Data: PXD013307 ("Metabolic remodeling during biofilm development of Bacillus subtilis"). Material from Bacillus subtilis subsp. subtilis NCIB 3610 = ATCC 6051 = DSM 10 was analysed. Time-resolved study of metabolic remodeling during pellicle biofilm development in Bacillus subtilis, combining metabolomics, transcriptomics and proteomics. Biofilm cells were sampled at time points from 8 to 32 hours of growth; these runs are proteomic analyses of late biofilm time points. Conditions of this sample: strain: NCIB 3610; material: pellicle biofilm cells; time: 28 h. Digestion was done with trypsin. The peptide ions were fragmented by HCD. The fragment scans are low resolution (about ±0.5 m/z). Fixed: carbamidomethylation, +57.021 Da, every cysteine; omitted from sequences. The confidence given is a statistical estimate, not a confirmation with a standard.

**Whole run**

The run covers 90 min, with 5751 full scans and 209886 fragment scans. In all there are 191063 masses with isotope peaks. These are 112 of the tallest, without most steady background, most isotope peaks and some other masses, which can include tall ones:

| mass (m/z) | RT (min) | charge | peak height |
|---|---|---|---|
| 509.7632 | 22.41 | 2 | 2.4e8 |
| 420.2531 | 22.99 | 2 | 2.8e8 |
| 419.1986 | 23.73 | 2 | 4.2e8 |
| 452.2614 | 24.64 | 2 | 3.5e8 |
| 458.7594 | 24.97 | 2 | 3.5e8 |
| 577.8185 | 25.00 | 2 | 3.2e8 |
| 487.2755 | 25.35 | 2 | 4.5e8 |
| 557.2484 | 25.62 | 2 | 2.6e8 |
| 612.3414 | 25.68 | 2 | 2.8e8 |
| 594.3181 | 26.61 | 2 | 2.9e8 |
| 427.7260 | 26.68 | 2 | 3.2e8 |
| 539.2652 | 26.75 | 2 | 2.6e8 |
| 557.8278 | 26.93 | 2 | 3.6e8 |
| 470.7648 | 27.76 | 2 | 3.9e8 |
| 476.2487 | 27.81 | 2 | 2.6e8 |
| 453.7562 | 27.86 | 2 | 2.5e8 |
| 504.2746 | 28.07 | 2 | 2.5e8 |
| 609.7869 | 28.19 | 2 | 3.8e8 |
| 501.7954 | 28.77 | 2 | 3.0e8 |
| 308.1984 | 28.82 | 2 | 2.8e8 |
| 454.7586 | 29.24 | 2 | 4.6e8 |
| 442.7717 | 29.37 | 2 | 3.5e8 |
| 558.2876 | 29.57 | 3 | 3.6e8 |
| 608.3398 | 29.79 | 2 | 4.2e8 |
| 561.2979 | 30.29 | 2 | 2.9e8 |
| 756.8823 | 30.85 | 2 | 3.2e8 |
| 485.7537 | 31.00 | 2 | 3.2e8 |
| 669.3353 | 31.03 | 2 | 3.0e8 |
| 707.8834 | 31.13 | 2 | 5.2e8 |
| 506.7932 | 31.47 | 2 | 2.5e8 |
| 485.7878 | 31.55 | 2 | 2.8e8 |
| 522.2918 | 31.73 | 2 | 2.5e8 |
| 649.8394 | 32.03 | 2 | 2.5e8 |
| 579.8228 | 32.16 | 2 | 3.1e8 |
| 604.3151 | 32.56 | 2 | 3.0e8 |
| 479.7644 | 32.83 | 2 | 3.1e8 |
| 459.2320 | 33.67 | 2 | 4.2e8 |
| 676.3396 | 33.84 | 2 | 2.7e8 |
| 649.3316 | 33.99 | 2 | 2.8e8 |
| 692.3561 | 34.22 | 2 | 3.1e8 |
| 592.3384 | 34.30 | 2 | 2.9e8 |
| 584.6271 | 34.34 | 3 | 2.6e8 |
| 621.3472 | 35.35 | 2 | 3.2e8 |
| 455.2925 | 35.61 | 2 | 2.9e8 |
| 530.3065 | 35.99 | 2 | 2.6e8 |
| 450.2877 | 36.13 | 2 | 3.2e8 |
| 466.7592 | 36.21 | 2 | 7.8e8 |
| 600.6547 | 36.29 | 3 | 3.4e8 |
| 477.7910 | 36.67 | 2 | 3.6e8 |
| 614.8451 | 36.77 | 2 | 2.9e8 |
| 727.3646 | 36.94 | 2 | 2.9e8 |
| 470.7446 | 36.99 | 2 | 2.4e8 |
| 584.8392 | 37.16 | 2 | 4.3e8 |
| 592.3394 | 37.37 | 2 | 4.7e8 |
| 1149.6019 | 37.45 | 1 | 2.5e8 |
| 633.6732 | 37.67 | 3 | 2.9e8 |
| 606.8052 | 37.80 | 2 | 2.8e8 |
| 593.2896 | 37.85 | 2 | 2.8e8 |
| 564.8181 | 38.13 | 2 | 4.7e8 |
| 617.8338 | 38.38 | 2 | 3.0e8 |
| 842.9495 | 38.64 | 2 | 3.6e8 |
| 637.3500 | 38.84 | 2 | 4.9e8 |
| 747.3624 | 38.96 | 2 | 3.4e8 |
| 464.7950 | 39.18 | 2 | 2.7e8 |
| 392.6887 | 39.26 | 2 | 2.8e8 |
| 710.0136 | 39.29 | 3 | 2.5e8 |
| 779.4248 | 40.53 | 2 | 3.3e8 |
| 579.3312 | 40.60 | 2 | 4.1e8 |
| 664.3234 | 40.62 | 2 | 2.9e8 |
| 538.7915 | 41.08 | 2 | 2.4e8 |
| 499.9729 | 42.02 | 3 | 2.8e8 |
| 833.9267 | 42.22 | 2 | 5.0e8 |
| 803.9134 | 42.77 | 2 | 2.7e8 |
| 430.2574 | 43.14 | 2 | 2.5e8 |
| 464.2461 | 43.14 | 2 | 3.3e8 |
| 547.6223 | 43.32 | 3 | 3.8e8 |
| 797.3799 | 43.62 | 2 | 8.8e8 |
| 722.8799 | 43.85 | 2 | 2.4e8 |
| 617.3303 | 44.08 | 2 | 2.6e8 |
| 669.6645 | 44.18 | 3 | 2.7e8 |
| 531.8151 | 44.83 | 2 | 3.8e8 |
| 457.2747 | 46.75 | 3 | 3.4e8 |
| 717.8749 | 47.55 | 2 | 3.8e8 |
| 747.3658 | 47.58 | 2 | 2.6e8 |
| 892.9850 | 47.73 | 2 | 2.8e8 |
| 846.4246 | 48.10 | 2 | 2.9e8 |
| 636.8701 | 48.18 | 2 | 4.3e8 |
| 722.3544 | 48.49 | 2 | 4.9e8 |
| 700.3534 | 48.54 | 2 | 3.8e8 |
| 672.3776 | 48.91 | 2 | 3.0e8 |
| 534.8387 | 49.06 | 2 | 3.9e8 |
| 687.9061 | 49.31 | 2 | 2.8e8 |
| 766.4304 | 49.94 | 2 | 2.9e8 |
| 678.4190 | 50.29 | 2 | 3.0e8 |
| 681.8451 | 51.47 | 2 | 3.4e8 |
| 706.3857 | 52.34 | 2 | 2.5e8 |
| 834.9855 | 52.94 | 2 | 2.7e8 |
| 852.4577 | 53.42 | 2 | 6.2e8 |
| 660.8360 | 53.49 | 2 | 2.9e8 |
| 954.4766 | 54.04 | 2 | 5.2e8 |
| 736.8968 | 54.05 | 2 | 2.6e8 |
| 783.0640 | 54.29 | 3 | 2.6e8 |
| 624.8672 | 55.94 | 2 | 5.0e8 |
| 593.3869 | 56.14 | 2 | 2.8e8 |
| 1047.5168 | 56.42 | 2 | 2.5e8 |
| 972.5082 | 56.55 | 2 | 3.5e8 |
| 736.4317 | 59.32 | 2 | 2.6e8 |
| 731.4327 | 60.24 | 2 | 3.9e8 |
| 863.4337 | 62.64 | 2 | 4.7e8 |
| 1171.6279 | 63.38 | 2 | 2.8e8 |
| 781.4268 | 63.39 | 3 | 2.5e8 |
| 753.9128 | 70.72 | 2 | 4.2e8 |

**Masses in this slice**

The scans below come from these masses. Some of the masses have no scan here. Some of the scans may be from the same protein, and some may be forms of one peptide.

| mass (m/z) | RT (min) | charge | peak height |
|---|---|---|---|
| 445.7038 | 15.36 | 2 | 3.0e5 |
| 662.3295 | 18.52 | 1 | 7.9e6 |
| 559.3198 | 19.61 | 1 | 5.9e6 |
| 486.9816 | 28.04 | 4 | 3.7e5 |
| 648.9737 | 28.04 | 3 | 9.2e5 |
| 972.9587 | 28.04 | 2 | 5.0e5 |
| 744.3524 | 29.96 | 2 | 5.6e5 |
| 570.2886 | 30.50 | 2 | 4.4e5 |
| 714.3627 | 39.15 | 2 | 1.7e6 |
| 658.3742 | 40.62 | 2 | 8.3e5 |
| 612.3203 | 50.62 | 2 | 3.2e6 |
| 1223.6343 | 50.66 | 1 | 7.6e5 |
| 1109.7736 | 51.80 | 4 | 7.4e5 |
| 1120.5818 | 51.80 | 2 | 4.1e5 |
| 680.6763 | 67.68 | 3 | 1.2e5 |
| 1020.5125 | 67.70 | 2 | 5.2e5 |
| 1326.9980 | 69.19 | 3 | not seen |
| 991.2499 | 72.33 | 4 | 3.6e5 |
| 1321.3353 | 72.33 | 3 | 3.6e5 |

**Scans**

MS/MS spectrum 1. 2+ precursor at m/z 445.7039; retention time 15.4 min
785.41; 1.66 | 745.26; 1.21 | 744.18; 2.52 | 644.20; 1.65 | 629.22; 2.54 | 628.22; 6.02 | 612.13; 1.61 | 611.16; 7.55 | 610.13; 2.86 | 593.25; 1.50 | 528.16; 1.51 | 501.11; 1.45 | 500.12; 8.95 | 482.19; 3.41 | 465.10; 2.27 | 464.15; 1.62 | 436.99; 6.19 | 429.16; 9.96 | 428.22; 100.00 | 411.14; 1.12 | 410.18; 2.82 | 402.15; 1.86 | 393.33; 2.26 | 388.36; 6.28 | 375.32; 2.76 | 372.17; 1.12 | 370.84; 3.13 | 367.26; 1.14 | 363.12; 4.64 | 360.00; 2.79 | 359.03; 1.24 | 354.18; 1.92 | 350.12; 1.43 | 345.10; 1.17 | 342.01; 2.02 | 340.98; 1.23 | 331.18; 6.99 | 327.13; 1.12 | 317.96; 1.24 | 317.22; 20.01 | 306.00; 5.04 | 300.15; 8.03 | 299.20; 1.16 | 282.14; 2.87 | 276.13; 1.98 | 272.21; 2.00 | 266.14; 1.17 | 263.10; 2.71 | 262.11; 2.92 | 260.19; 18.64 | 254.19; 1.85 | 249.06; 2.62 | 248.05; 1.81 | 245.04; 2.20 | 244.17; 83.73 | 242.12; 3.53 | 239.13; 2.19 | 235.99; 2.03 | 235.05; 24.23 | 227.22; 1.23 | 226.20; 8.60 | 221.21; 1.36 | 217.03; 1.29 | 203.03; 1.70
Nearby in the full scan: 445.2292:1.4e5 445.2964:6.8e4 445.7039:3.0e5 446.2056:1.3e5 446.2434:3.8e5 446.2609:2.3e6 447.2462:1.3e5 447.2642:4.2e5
Matched peaks: 262.11 -> y2, 500.12 -> y4, 628.22 -> y5, 744.18 -> b6, 244.17 -> y2-H2O, 482.19 -> y4-H2O, 235.05 -> a2, 501.11 -> y4 13C, 745.26 -> b6 13C
Top hit: DFQHTDK (prob. 99%)

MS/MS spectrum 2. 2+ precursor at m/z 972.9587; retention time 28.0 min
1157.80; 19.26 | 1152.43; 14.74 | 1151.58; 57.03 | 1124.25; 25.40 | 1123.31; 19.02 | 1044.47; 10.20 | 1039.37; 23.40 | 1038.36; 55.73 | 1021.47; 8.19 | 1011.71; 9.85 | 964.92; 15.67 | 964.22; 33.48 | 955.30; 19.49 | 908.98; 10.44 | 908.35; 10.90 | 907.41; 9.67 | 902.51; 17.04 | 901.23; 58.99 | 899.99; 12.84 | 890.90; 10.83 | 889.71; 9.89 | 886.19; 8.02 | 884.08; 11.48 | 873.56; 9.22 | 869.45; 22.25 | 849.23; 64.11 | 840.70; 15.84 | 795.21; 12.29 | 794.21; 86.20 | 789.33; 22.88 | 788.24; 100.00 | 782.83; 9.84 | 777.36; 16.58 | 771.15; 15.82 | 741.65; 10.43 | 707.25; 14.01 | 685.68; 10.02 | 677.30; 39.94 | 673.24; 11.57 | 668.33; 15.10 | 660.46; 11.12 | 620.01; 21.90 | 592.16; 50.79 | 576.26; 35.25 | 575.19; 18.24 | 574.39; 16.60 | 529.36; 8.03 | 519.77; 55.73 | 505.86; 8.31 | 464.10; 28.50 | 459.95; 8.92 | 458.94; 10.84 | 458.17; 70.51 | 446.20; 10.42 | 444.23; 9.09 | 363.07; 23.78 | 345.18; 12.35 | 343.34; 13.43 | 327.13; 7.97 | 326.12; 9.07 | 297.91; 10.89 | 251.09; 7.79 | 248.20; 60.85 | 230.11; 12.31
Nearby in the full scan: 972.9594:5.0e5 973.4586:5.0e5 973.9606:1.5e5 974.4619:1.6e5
Matched peaks: 248.20 -> y2, 363.07 -> y3, 464.10 -> y4, 592.16 -> y5, 707.25 -> y6, 794.21 -> y7, 907.41 -> y8, 1044.47 -> y9, 458.17 -> b3, 673.24 -> b5, 788.24 -> b6, 901.23 -> b7, 1038.36 -> b8, 519.77 -> b8 2+, 1151.58 -> b9, 576.26 -> b9 2+, 677.30 -> b11 2+, 849.23 -> b14 2+, 899.99 -> b15 2+, 575.19 -> y5-NH3, 326.12 -> b2-NH3, 771.15 -> b6-NH3, 964.22 -> prec-H2O 2+, 789.33 -> b6 13C, 795.21 -> y7 13C, 1039.37 -> b8 13C, 1152.43 -> b9 13C
Top hit: RWDQSDLHISDQTDTK (prob. 99%)

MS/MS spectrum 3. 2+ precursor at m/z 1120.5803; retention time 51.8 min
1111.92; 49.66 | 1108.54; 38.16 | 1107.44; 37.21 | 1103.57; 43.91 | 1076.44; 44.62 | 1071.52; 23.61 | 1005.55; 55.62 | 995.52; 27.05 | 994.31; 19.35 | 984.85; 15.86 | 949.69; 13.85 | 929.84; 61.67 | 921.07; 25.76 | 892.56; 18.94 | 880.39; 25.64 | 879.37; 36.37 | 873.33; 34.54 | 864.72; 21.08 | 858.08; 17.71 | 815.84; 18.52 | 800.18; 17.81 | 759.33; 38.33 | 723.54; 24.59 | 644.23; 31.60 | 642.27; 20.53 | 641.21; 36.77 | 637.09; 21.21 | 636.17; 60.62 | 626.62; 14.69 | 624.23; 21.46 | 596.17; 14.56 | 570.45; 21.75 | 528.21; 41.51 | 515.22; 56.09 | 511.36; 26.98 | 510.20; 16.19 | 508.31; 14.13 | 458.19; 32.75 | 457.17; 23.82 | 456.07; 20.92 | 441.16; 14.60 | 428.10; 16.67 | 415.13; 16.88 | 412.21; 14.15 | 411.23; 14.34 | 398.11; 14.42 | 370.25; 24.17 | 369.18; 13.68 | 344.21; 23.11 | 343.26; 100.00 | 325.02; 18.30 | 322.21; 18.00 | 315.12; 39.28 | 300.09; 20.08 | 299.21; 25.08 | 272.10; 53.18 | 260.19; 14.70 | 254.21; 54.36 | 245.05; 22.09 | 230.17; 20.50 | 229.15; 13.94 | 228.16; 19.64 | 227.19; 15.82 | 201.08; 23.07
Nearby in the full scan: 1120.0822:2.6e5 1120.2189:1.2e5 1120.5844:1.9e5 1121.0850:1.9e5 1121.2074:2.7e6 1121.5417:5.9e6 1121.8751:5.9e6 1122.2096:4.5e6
Matched peaks: 322.21 -> y2, 508.31 -> y3, 636.17 -> y4, 879.37 -> y6, 994.31 -> y7, 1107.44 -> y8, 892.56 -> y14 2+, 201.08 -> b2, 272.10 -> b3, 343.26 -> b4, 456.07 -> b5, 570.45 -> b6, 641.21 -> b7, 254.21 -> b3-H2O, 325.02 -> b4-H2O, 624.23 -> b7-NH3, 315.12 -> a4, 428.10 -> a5, 637.09 -> y4 13C, 642.27 -> b7 13C, 880.39 -> y6 13C
Top hit: ISAAINALSYKLDQDQWFR isolated at M+1 (prob. 98%)

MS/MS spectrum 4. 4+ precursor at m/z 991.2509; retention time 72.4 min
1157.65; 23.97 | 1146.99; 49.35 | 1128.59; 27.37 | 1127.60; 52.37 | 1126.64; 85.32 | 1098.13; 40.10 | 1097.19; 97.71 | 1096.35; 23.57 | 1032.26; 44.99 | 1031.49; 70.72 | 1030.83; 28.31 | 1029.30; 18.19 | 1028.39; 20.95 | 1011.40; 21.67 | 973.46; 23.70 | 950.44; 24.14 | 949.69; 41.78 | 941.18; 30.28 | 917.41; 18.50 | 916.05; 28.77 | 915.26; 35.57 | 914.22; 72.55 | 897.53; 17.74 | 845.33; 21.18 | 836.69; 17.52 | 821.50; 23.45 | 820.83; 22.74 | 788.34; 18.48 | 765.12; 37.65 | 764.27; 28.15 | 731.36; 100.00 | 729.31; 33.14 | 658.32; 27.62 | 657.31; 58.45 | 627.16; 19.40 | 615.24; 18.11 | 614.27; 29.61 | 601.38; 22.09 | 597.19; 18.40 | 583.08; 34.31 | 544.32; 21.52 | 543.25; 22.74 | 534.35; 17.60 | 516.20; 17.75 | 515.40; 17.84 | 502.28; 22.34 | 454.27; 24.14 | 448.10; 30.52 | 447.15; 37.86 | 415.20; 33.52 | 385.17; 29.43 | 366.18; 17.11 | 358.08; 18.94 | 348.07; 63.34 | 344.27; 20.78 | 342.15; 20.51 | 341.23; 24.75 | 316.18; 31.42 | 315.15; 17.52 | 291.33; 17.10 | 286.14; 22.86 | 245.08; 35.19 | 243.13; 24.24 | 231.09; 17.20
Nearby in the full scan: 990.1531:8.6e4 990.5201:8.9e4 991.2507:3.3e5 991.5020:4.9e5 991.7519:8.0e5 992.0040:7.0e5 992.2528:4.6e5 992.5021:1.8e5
Matched peaks: 348.07 -> y4, 447.15 -> y5, 657.31 -> y7, 788.34 -> y8, 515.40 -> y11 2+, 1126.64 -> y12, 820.83 -> y16 2+, 1031.49 -> y19 2+, 1096.35 -> y20 2+, 731.36 -> y20 3+, 286.14 -> b3, 415.20 -> b4, 502.28 -> b5, 601.38 -> b6, 729.31 -> b7, 1028.39 -> b10, 543.25 -> y6-NH3 or b11 2+, 1011.40 -> b10-NH3 or y11-H2O, 658.32 -> y7 13C, 1127.60 -> y12 13C
Top hit: TALESVQGEIGAASLDEVMYAWLYTHPAGIMPIVGSGK (prob. 99%)

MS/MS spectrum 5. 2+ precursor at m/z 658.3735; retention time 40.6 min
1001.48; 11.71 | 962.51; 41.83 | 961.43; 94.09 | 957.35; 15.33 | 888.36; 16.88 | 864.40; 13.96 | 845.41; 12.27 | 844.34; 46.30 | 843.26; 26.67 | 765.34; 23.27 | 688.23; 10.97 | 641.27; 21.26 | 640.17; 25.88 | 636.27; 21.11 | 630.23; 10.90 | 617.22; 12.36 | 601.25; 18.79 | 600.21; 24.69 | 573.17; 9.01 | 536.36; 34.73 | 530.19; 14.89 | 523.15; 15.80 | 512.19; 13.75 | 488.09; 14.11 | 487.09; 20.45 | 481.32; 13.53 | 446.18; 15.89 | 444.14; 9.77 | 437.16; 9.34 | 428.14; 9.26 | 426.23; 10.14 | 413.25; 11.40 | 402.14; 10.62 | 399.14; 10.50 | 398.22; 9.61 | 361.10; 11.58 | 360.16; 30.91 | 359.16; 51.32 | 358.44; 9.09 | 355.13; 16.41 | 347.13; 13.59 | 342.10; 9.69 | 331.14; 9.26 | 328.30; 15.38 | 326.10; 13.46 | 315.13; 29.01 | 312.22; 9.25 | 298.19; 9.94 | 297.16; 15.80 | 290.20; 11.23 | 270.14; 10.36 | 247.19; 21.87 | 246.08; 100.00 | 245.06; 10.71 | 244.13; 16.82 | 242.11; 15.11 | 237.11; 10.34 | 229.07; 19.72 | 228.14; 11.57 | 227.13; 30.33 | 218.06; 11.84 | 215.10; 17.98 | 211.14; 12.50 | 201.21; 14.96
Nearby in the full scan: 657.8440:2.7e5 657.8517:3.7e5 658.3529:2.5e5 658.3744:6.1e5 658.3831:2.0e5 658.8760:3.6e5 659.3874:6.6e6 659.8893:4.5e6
Matched peaks: 523.15 -> y4, 636.27 -> y5, 765.34 -> y6, 864.40 -> y7, 961.43 -> y8, 481.32 -> y8 2+, 227.13 -> b2, 355.13 -> b3, 536.36 -> y9-H2O 2+, 962.51 -> y8 13C
Top hit: ILQPVEIANYR (prob. 85%)

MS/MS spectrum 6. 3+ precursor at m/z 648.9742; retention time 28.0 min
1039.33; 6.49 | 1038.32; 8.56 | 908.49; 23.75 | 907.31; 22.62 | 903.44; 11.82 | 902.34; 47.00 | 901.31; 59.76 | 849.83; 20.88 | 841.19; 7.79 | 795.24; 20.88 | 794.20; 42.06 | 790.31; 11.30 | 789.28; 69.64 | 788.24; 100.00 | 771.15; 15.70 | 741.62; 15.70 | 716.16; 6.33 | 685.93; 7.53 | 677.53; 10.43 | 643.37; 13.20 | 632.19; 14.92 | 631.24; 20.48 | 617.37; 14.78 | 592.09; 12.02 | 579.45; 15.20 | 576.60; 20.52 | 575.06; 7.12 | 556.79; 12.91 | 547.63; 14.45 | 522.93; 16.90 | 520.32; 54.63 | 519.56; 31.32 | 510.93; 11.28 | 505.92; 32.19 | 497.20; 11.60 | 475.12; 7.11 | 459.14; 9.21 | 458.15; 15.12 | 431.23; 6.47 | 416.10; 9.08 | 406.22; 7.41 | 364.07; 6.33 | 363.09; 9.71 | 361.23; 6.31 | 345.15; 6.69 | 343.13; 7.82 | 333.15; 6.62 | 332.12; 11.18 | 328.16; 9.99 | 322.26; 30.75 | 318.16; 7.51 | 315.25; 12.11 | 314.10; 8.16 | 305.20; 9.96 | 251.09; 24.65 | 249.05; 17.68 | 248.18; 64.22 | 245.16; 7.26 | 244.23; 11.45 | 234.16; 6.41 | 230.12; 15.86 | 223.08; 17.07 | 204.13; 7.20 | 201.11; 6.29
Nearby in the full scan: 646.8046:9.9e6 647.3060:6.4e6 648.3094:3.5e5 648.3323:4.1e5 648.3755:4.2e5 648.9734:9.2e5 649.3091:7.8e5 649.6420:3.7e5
Same neutral mass as scan 2, in a different charge state and at about the same time. Recurring here: that scan's b8, b8 2+, b11 2+, y2, y3, y5, y7 and y8.
Matched peaks: 248.18 -> y2, 363.09 -> y3, 592.09 -> y5, 794.20 -> y7, 907.31 -> y8, 522.93 -> y9 2+, 579.45 -> y10 2+, 343.13 -> b2, 458.15 -> b3, 788.24 -> b6, 901.31 -> b7, 1038.32 -> b8, 519.56 -> b8 2+, 677.53 -> b11 2+, 849.83 -> b14 2+, 795.24 -> y7 13C, 1039.33 -> b8 13C
Top hit: RWDQSDLHISDQTDTK (prob. 99%)

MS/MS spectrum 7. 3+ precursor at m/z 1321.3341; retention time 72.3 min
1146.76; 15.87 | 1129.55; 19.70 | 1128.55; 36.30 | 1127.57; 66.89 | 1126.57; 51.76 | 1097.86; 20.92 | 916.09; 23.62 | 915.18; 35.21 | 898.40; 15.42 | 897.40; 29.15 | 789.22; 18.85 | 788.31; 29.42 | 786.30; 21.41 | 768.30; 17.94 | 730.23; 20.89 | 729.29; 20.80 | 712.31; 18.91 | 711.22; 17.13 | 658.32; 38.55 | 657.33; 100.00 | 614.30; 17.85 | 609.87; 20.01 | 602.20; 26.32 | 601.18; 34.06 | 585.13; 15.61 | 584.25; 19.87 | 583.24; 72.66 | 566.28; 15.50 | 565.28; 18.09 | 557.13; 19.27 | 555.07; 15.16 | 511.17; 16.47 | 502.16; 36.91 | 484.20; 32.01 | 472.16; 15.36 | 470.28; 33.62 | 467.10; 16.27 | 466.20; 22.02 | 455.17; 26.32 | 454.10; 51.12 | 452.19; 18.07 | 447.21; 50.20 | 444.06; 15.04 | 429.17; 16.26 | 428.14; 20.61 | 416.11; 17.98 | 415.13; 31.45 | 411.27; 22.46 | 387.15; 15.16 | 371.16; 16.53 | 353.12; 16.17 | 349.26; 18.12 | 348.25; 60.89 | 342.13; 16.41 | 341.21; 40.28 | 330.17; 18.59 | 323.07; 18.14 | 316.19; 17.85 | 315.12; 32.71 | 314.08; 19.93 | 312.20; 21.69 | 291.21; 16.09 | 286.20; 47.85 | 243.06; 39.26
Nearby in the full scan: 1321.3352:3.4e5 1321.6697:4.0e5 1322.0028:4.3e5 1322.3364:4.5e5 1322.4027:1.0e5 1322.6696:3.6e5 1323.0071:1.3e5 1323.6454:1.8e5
Same neutral mass as scan 4, at another charge and at about the same time. Shared peaks include that scan's b5, b6, b7, y4, y5, y7, y8 and y12.
Matched peaks: 291.21 -> y3, 348.25 -> y4, 447.21 -> y5, 657.33 -> y7, 788.31 -> y8, 1126.57 -> y12, 286.20 -> b3, 415.13 -> b4, 502.16 -> b5, 601.18 -> b6, 729.29 -> b7, 786.30 -> b8, 484.20 -> b5-H2O, 583.24 -> b6-H2O, 711.22 -> b7-H2O, 712.31 -> b7-NH3, 768.30 -> b8-H2O, 897.40 -> b9-H2O, 387.15 -> a4, 584.25 -> b6-H2O 13C, 658.32 -> y7 13C, 789.22 -> y8 13C, 898.40 -> b9-H2O 13C
Top hit: TALESVQGEIGAASLDEVMYAWLYTHPAGIMPIVGSGK (prob. 65%); TALESVQGEIGAASLDEVM(+15.99)YAWLFTHPAGIMPIVGSGK (prob. 25%)
The fragments do not clearly separate these candidates.

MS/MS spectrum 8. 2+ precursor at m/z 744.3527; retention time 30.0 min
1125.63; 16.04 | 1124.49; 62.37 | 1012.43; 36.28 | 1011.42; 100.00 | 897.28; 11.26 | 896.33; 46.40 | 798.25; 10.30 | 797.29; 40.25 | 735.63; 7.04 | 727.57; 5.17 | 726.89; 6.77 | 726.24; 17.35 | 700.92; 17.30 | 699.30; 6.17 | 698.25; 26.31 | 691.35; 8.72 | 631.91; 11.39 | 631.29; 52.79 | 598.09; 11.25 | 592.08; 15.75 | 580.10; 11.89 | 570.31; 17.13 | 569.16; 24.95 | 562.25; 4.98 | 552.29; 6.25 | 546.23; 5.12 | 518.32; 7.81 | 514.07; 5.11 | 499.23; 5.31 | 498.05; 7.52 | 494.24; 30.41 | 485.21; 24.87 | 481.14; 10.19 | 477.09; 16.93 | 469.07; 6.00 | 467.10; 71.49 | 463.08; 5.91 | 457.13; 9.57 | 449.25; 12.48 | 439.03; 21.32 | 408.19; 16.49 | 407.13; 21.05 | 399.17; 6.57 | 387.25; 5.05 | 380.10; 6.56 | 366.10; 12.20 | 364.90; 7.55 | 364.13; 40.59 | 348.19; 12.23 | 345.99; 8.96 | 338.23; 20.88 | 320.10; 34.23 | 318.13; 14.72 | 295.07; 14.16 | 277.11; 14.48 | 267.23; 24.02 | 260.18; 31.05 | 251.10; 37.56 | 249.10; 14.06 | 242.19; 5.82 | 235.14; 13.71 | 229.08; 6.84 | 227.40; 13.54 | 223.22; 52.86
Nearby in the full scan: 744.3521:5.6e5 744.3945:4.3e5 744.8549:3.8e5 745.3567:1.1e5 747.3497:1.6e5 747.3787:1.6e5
Matched peaks: no ion series assigned
Top hit: no peptide assigned

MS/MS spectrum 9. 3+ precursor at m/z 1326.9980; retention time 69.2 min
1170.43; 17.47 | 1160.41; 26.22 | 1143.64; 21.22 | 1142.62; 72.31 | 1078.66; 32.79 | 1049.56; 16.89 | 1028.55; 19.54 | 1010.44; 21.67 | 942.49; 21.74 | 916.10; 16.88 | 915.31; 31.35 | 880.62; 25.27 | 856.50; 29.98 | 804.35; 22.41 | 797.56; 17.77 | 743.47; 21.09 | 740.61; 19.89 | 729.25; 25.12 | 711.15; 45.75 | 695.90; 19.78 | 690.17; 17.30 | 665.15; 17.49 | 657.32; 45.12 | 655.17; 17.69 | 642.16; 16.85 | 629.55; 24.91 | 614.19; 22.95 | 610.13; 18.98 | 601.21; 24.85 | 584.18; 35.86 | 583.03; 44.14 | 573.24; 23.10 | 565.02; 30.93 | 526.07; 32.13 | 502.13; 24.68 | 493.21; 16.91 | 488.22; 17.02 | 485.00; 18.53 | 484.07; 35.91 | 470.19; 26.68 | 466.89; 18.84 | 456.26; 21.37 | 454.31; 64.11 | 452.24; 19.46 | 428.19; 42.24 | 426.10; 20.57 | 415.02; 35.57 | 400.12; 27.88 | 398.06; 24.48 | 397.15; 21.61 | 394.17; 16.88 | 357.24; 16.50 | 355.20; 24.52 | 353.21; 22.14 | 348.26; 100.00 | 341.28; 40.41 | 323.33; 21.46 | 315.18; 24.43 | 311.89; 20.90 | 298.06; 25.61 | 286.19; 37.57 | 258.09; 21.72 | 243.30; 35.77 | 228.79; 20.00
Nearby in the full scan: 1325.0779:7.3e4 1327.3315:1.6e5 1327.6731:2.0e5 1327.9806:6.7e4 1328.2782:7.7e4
Matched peaks: 348.26 -> y4, 657.32 -> y7, 804.35 -> y8, 1142.62 -> y12, 286.19 -> b3, 415.02 -> b4, 502.13 -> b5, 601.21 -> b6, 729.25 -> b7, 915.31 -> b9, 1028.55 -> b10, 397.15 -> b4-H2O, 1010.44 -> b10-H2O, 942.49 -> b19-H2O 2+, 258.09 -> a3, 573.24 -> a6, 1143.64 -> y12 13C
Top hit: TALESVQGEIGAASLDEVMYAWLYTHPAGIM(+15.99)PIVGSGK isolated at M+1 (prob. 90%)

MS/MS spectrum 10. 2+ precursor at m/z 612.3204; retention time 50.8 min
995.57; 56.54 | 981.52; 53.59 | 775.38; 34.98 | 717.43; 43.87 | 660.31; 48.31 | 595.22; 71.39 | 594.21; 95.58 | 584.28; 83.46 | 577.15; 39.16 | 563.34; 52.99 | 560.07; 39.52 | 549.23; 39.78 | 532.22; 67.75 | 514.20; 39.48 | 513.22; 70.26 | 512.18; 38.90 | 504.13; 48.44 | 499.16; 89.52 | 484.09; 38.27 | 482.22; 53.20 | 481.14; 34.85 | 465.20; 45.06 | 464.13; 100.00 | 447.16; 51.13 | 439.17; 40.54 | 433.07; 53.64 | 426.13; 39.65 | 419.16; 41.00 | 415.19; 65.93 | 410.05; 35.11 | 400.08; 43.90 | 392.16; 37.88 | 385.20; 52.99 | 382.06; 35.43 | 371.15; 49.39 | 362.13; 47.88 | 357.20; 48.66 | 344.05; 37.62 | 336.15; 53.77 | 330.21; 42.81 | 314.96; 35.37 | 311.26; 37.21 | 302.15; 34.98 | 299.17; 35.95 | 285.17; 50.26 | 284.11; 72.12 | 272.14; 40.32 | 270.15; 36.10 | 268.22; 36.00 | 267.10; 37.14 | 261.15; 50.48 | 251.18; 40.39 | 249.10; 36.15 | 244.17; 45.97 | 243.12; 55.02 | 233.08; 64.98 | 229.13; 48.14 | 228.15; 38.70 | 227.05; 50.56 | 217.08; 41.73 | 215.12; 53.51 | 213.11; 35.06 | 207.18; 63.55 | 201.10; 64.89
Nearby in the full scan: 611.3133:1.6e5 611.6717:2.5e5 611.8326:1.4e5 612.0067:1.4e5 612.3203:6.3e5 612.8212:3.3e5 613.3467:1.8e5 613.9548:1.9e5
Matched peaks: 229.13 -> y2, 344.05 -> y3, 261.15 -> b2, 362.13 -> b3, 433.07 -> b4, 532.22 -> b5, 660.31 -> b6, 717.43 -> b7, 995.57 -> b9, 233.08 -> a2
Top hit: IFTAVQGYDIP (prob. 99%)

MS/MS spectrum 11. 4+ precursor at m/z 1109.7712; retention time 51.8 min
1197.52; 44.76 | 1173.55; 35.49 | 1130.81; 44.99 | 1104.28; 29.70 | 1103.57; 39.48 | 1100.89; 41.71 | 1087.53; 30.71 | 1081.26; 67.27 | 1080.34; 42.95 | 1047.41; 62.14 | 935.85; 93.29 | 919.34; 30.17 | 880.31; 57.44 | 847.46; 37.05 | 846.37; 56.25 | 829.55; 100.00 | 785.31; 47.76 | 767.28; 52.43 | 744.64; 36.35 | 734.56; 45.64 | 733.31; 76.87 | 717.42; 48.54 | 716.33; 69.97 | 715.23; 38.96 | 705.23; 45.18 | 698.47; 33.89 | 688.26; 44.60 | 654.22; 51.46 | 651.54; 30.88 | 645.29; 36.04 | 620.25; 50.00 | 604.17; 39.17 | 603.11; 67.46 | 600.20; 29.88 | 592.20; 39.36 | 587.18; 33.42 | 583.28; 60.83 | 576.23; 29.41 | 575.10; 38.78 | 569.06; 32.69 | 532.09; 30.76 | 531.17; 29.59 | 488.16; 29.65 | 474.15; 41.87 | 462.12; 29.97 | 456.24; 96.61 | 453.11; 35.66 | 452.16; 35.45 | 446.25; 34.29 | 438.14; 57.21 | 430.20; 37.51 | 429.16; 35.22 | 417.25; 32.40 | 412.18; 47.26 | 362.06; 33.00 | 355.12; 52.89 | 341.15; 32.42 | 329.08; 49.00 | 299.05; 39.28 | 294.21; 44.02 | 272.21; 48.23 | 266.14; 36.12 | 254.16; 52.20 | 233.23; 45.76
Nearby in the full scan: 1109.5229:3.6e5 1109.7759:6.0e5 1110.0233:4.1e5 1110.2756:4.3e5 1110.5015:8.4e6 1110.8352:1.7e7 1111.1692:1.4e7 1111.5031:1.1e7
Matched peaks: no ion series assigned
Top hit: not identified

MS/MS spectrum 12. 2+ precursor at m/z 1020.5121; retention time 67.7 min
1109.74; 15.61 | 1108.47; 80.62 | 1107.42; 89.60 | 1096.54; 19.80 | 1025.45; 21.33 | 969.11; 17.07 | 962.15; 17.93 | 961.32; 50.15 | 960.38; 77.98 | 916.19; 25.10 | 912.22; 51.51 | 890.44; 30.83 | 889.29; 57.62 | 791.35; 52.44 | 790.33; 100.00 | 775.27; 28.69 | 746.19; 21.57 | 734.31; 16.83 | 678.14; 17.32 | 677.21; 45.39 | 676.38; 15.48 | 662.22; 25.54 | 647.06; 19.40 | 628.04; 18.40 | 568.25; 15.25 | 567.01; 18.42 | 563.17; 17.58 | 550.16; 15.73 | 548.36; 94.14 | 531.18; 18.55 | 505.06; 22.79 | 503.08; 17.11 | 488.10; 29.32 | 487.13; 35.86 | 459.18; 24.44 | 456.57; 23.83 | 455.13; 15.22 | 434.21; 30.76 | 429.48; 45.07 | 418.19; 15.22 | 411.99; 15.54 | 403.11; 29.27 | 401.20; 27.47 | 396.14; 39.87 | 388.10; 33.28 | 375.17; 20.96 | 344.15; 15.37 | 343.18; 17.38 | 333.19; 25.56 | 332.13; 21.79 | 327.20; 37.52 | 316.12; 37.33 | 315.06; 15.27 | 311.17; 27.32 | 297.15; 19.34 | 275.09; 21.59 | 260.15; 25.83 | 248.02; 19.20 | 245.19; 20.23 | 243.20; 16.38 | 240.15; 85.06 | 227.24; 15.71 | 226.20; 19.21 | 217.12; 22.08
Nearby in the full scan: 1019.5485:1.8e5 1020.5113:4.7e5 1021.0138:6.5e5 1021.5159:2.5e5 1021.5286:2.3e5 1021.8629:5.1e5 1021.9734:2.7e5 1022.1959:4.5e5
Matched peaks: 333.19 -> y3, 434.21 -> y4, 548.36 -> y5, 677.21 -> y6, 790.33 -> y7, 889.29 -> y8, 960.38 -> y9, 1107.42 -> y10, 418.19 -> b4, 505.06 -> b5, 315.06 -> y3-H2O, 531.18 -> y5-NH3, 240.15 -> b3-H2O, 487.13 -> b5-H2O, 678.14 -> y6 13C, 791.35 -> y7 13C, 890.44 -> y8 13C, 961.32 -> y9 13C
Top hit: GTVCSPFALFAVLENTGEK (prob. 99%)

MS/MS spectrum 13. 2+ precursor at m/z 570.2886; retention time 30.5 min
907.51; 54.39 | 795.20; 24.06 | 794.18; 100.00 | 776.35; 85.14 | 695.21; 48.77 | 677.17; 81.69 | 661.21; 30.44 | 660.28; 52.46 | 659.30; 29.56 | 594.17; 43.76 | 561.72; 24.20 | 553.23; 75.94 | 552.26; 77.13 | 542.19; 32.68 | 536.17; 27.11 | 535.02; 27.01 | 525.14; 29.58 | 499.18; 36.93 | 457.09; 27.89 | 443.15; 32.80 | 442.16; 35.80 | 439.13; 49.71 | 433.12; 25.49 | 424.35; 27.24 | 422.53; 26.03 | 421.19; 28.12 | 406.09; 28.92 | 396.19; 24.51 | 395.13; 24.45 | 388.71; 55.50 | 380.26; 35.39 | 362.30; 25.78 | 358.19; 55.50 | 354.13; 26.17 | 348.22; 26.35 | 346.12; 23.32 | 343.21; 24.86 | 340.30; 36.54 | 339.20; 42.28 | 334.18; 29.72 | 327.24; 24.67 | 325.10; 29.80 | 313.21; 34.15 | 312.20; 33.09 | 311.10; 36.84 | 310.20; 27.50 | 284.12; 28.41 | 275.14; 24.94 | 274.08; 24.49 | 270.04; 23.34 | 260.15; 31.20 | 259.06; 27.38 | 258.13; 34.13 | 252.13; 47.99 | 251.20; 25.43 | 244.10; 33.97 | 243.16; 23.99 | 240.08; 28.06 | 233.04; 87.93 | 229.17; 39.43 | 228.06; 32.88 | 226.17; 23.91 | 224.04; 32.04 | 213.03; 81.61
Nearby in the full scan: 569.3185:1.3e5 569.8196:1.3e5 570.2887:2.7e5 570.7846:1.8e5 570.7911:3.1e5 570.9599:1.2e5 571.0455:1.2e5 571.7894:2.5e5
Matched peaks: no ion series assigned
Top hit: no confident match

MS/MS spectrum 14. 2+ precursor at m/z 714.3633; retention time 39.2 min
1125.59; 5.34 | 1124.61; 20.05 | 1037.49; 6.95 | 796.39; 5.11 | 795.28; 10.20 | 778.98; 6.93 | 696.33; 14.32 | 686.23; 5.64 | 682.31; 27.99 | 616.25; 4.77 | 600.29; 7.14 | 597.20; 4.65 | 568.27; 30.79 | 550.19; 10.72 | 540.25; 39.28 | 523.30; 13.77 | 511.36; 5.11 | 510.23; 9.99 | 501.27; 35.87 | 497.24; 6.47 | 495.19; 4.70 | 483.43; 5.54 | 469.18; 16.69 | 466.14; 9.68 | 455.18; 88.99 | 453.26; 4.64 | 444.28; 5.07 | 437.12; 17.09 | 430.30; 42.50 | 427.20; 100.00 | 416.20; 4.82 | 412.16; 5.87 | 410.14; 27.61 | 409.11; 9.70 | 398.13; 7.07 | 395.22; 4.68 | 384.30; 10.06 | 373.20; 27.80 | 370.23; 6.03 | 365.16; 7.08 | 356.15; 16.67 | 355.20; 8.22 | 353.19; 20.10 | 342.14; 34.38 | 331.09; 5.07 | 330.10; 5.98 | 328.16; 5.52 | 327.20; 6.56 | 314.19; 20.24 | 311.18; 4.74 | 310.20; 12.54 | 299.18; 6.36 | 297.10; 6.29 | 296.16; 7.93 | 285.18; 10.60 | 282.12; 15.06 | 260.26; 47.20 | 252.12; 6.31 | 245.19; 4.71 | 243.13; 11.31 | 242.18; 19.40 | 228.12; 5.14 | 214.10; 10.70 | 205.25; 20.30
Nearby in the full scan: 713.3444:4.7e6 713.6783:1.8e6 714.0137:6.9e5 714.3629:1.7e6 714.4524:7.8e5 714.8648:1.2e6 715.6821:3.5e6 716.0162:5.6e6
Matched peaks: 310.20 -> y2, 510.23 -> y4, 682.31 -> y6, 342.14 -> y6 2+, 795.28 -> y7, 1037.49 -> y9, 1124.61 -> y10, 205.25 -> b2, 373.20 -> b4-H2O, 616.25 -> b6-NH3, 796.39 -> y7 13C, 1125.59 -> y10 13C
Top hit: GFVSNQIGDSLYK (prob. 90%)

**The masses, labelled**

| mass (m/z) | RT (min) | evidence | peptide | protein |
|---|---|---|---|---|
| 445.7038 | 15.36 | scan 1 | DFQHTDK | tapA |
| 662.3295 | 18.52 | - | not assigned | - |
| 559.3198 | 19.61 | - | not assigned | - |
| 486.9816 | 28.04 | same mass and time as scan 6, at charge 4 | RWDQSDLHISDQTDTK | tapA |
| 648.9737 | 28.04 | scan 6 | RWDQSDLHISDQTDTK | tapA |
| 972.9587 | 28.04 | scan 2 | RWDQSDLHISDQTDTK | tapA |
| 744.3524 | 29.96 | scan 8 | not assigned | - |
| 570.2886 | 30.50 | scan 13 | not assigned | - |
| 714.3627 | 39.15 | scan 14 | GFVSNQIGDSLYK | tapA |
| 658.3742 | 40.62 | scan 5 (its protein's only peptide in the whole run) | ILQPVEIANYR | yncE (rests on one peptide) |
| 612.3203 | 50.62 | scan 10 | IFTAVQGYDIP | ycsN |
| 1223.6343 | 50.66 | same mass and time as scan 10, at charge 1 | IFTAVQGYDIP | ycsN |
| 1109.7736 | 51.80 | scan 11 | not assigned | - |
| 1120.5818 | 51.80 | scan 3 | ISAAINALSYKLDQDQWFR isolated at M+1 | ycsN |
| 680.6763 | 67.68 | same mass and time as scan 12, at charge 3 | GTVCSPFALFAVLENTGEK | tapA |
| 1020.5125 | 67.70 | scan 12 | GTVCSPFALFAVLENTGEK | tapA |
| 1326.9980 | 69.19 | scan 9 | TALESVQGEIGAASLDEVMYAWLYTHPAGIM(+15.99)PIVGSGK isolated at M+1 | ycsN |
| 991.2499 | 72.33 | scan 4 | TALESVQGEIGAASLDEVMYAWLYTHPAGIMPIVGSGK | ycsN |
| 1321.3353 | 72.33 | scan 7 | TALESVQGEIGAASLDEVMYAWLYTHPAGIMPIVGSGK (uncertain) | ycsN, if the peptide is right |

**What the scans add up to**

- Scans 1, 2, 6, 12 and 14: 4 peptides of TasA anchoring/assembly protein (tapA, P40949). These scans cover residues 60-66, 73-107 and 136-148 of its 253 residues.
- Scans 3, 4, 9 and 10: 3 peptides of Uncharacterized oxidoreductase YcsN (ycsN, P42972). These scans cover residues 230-267 and 271-300 of its 300 residues. Scan 7 may belong here too.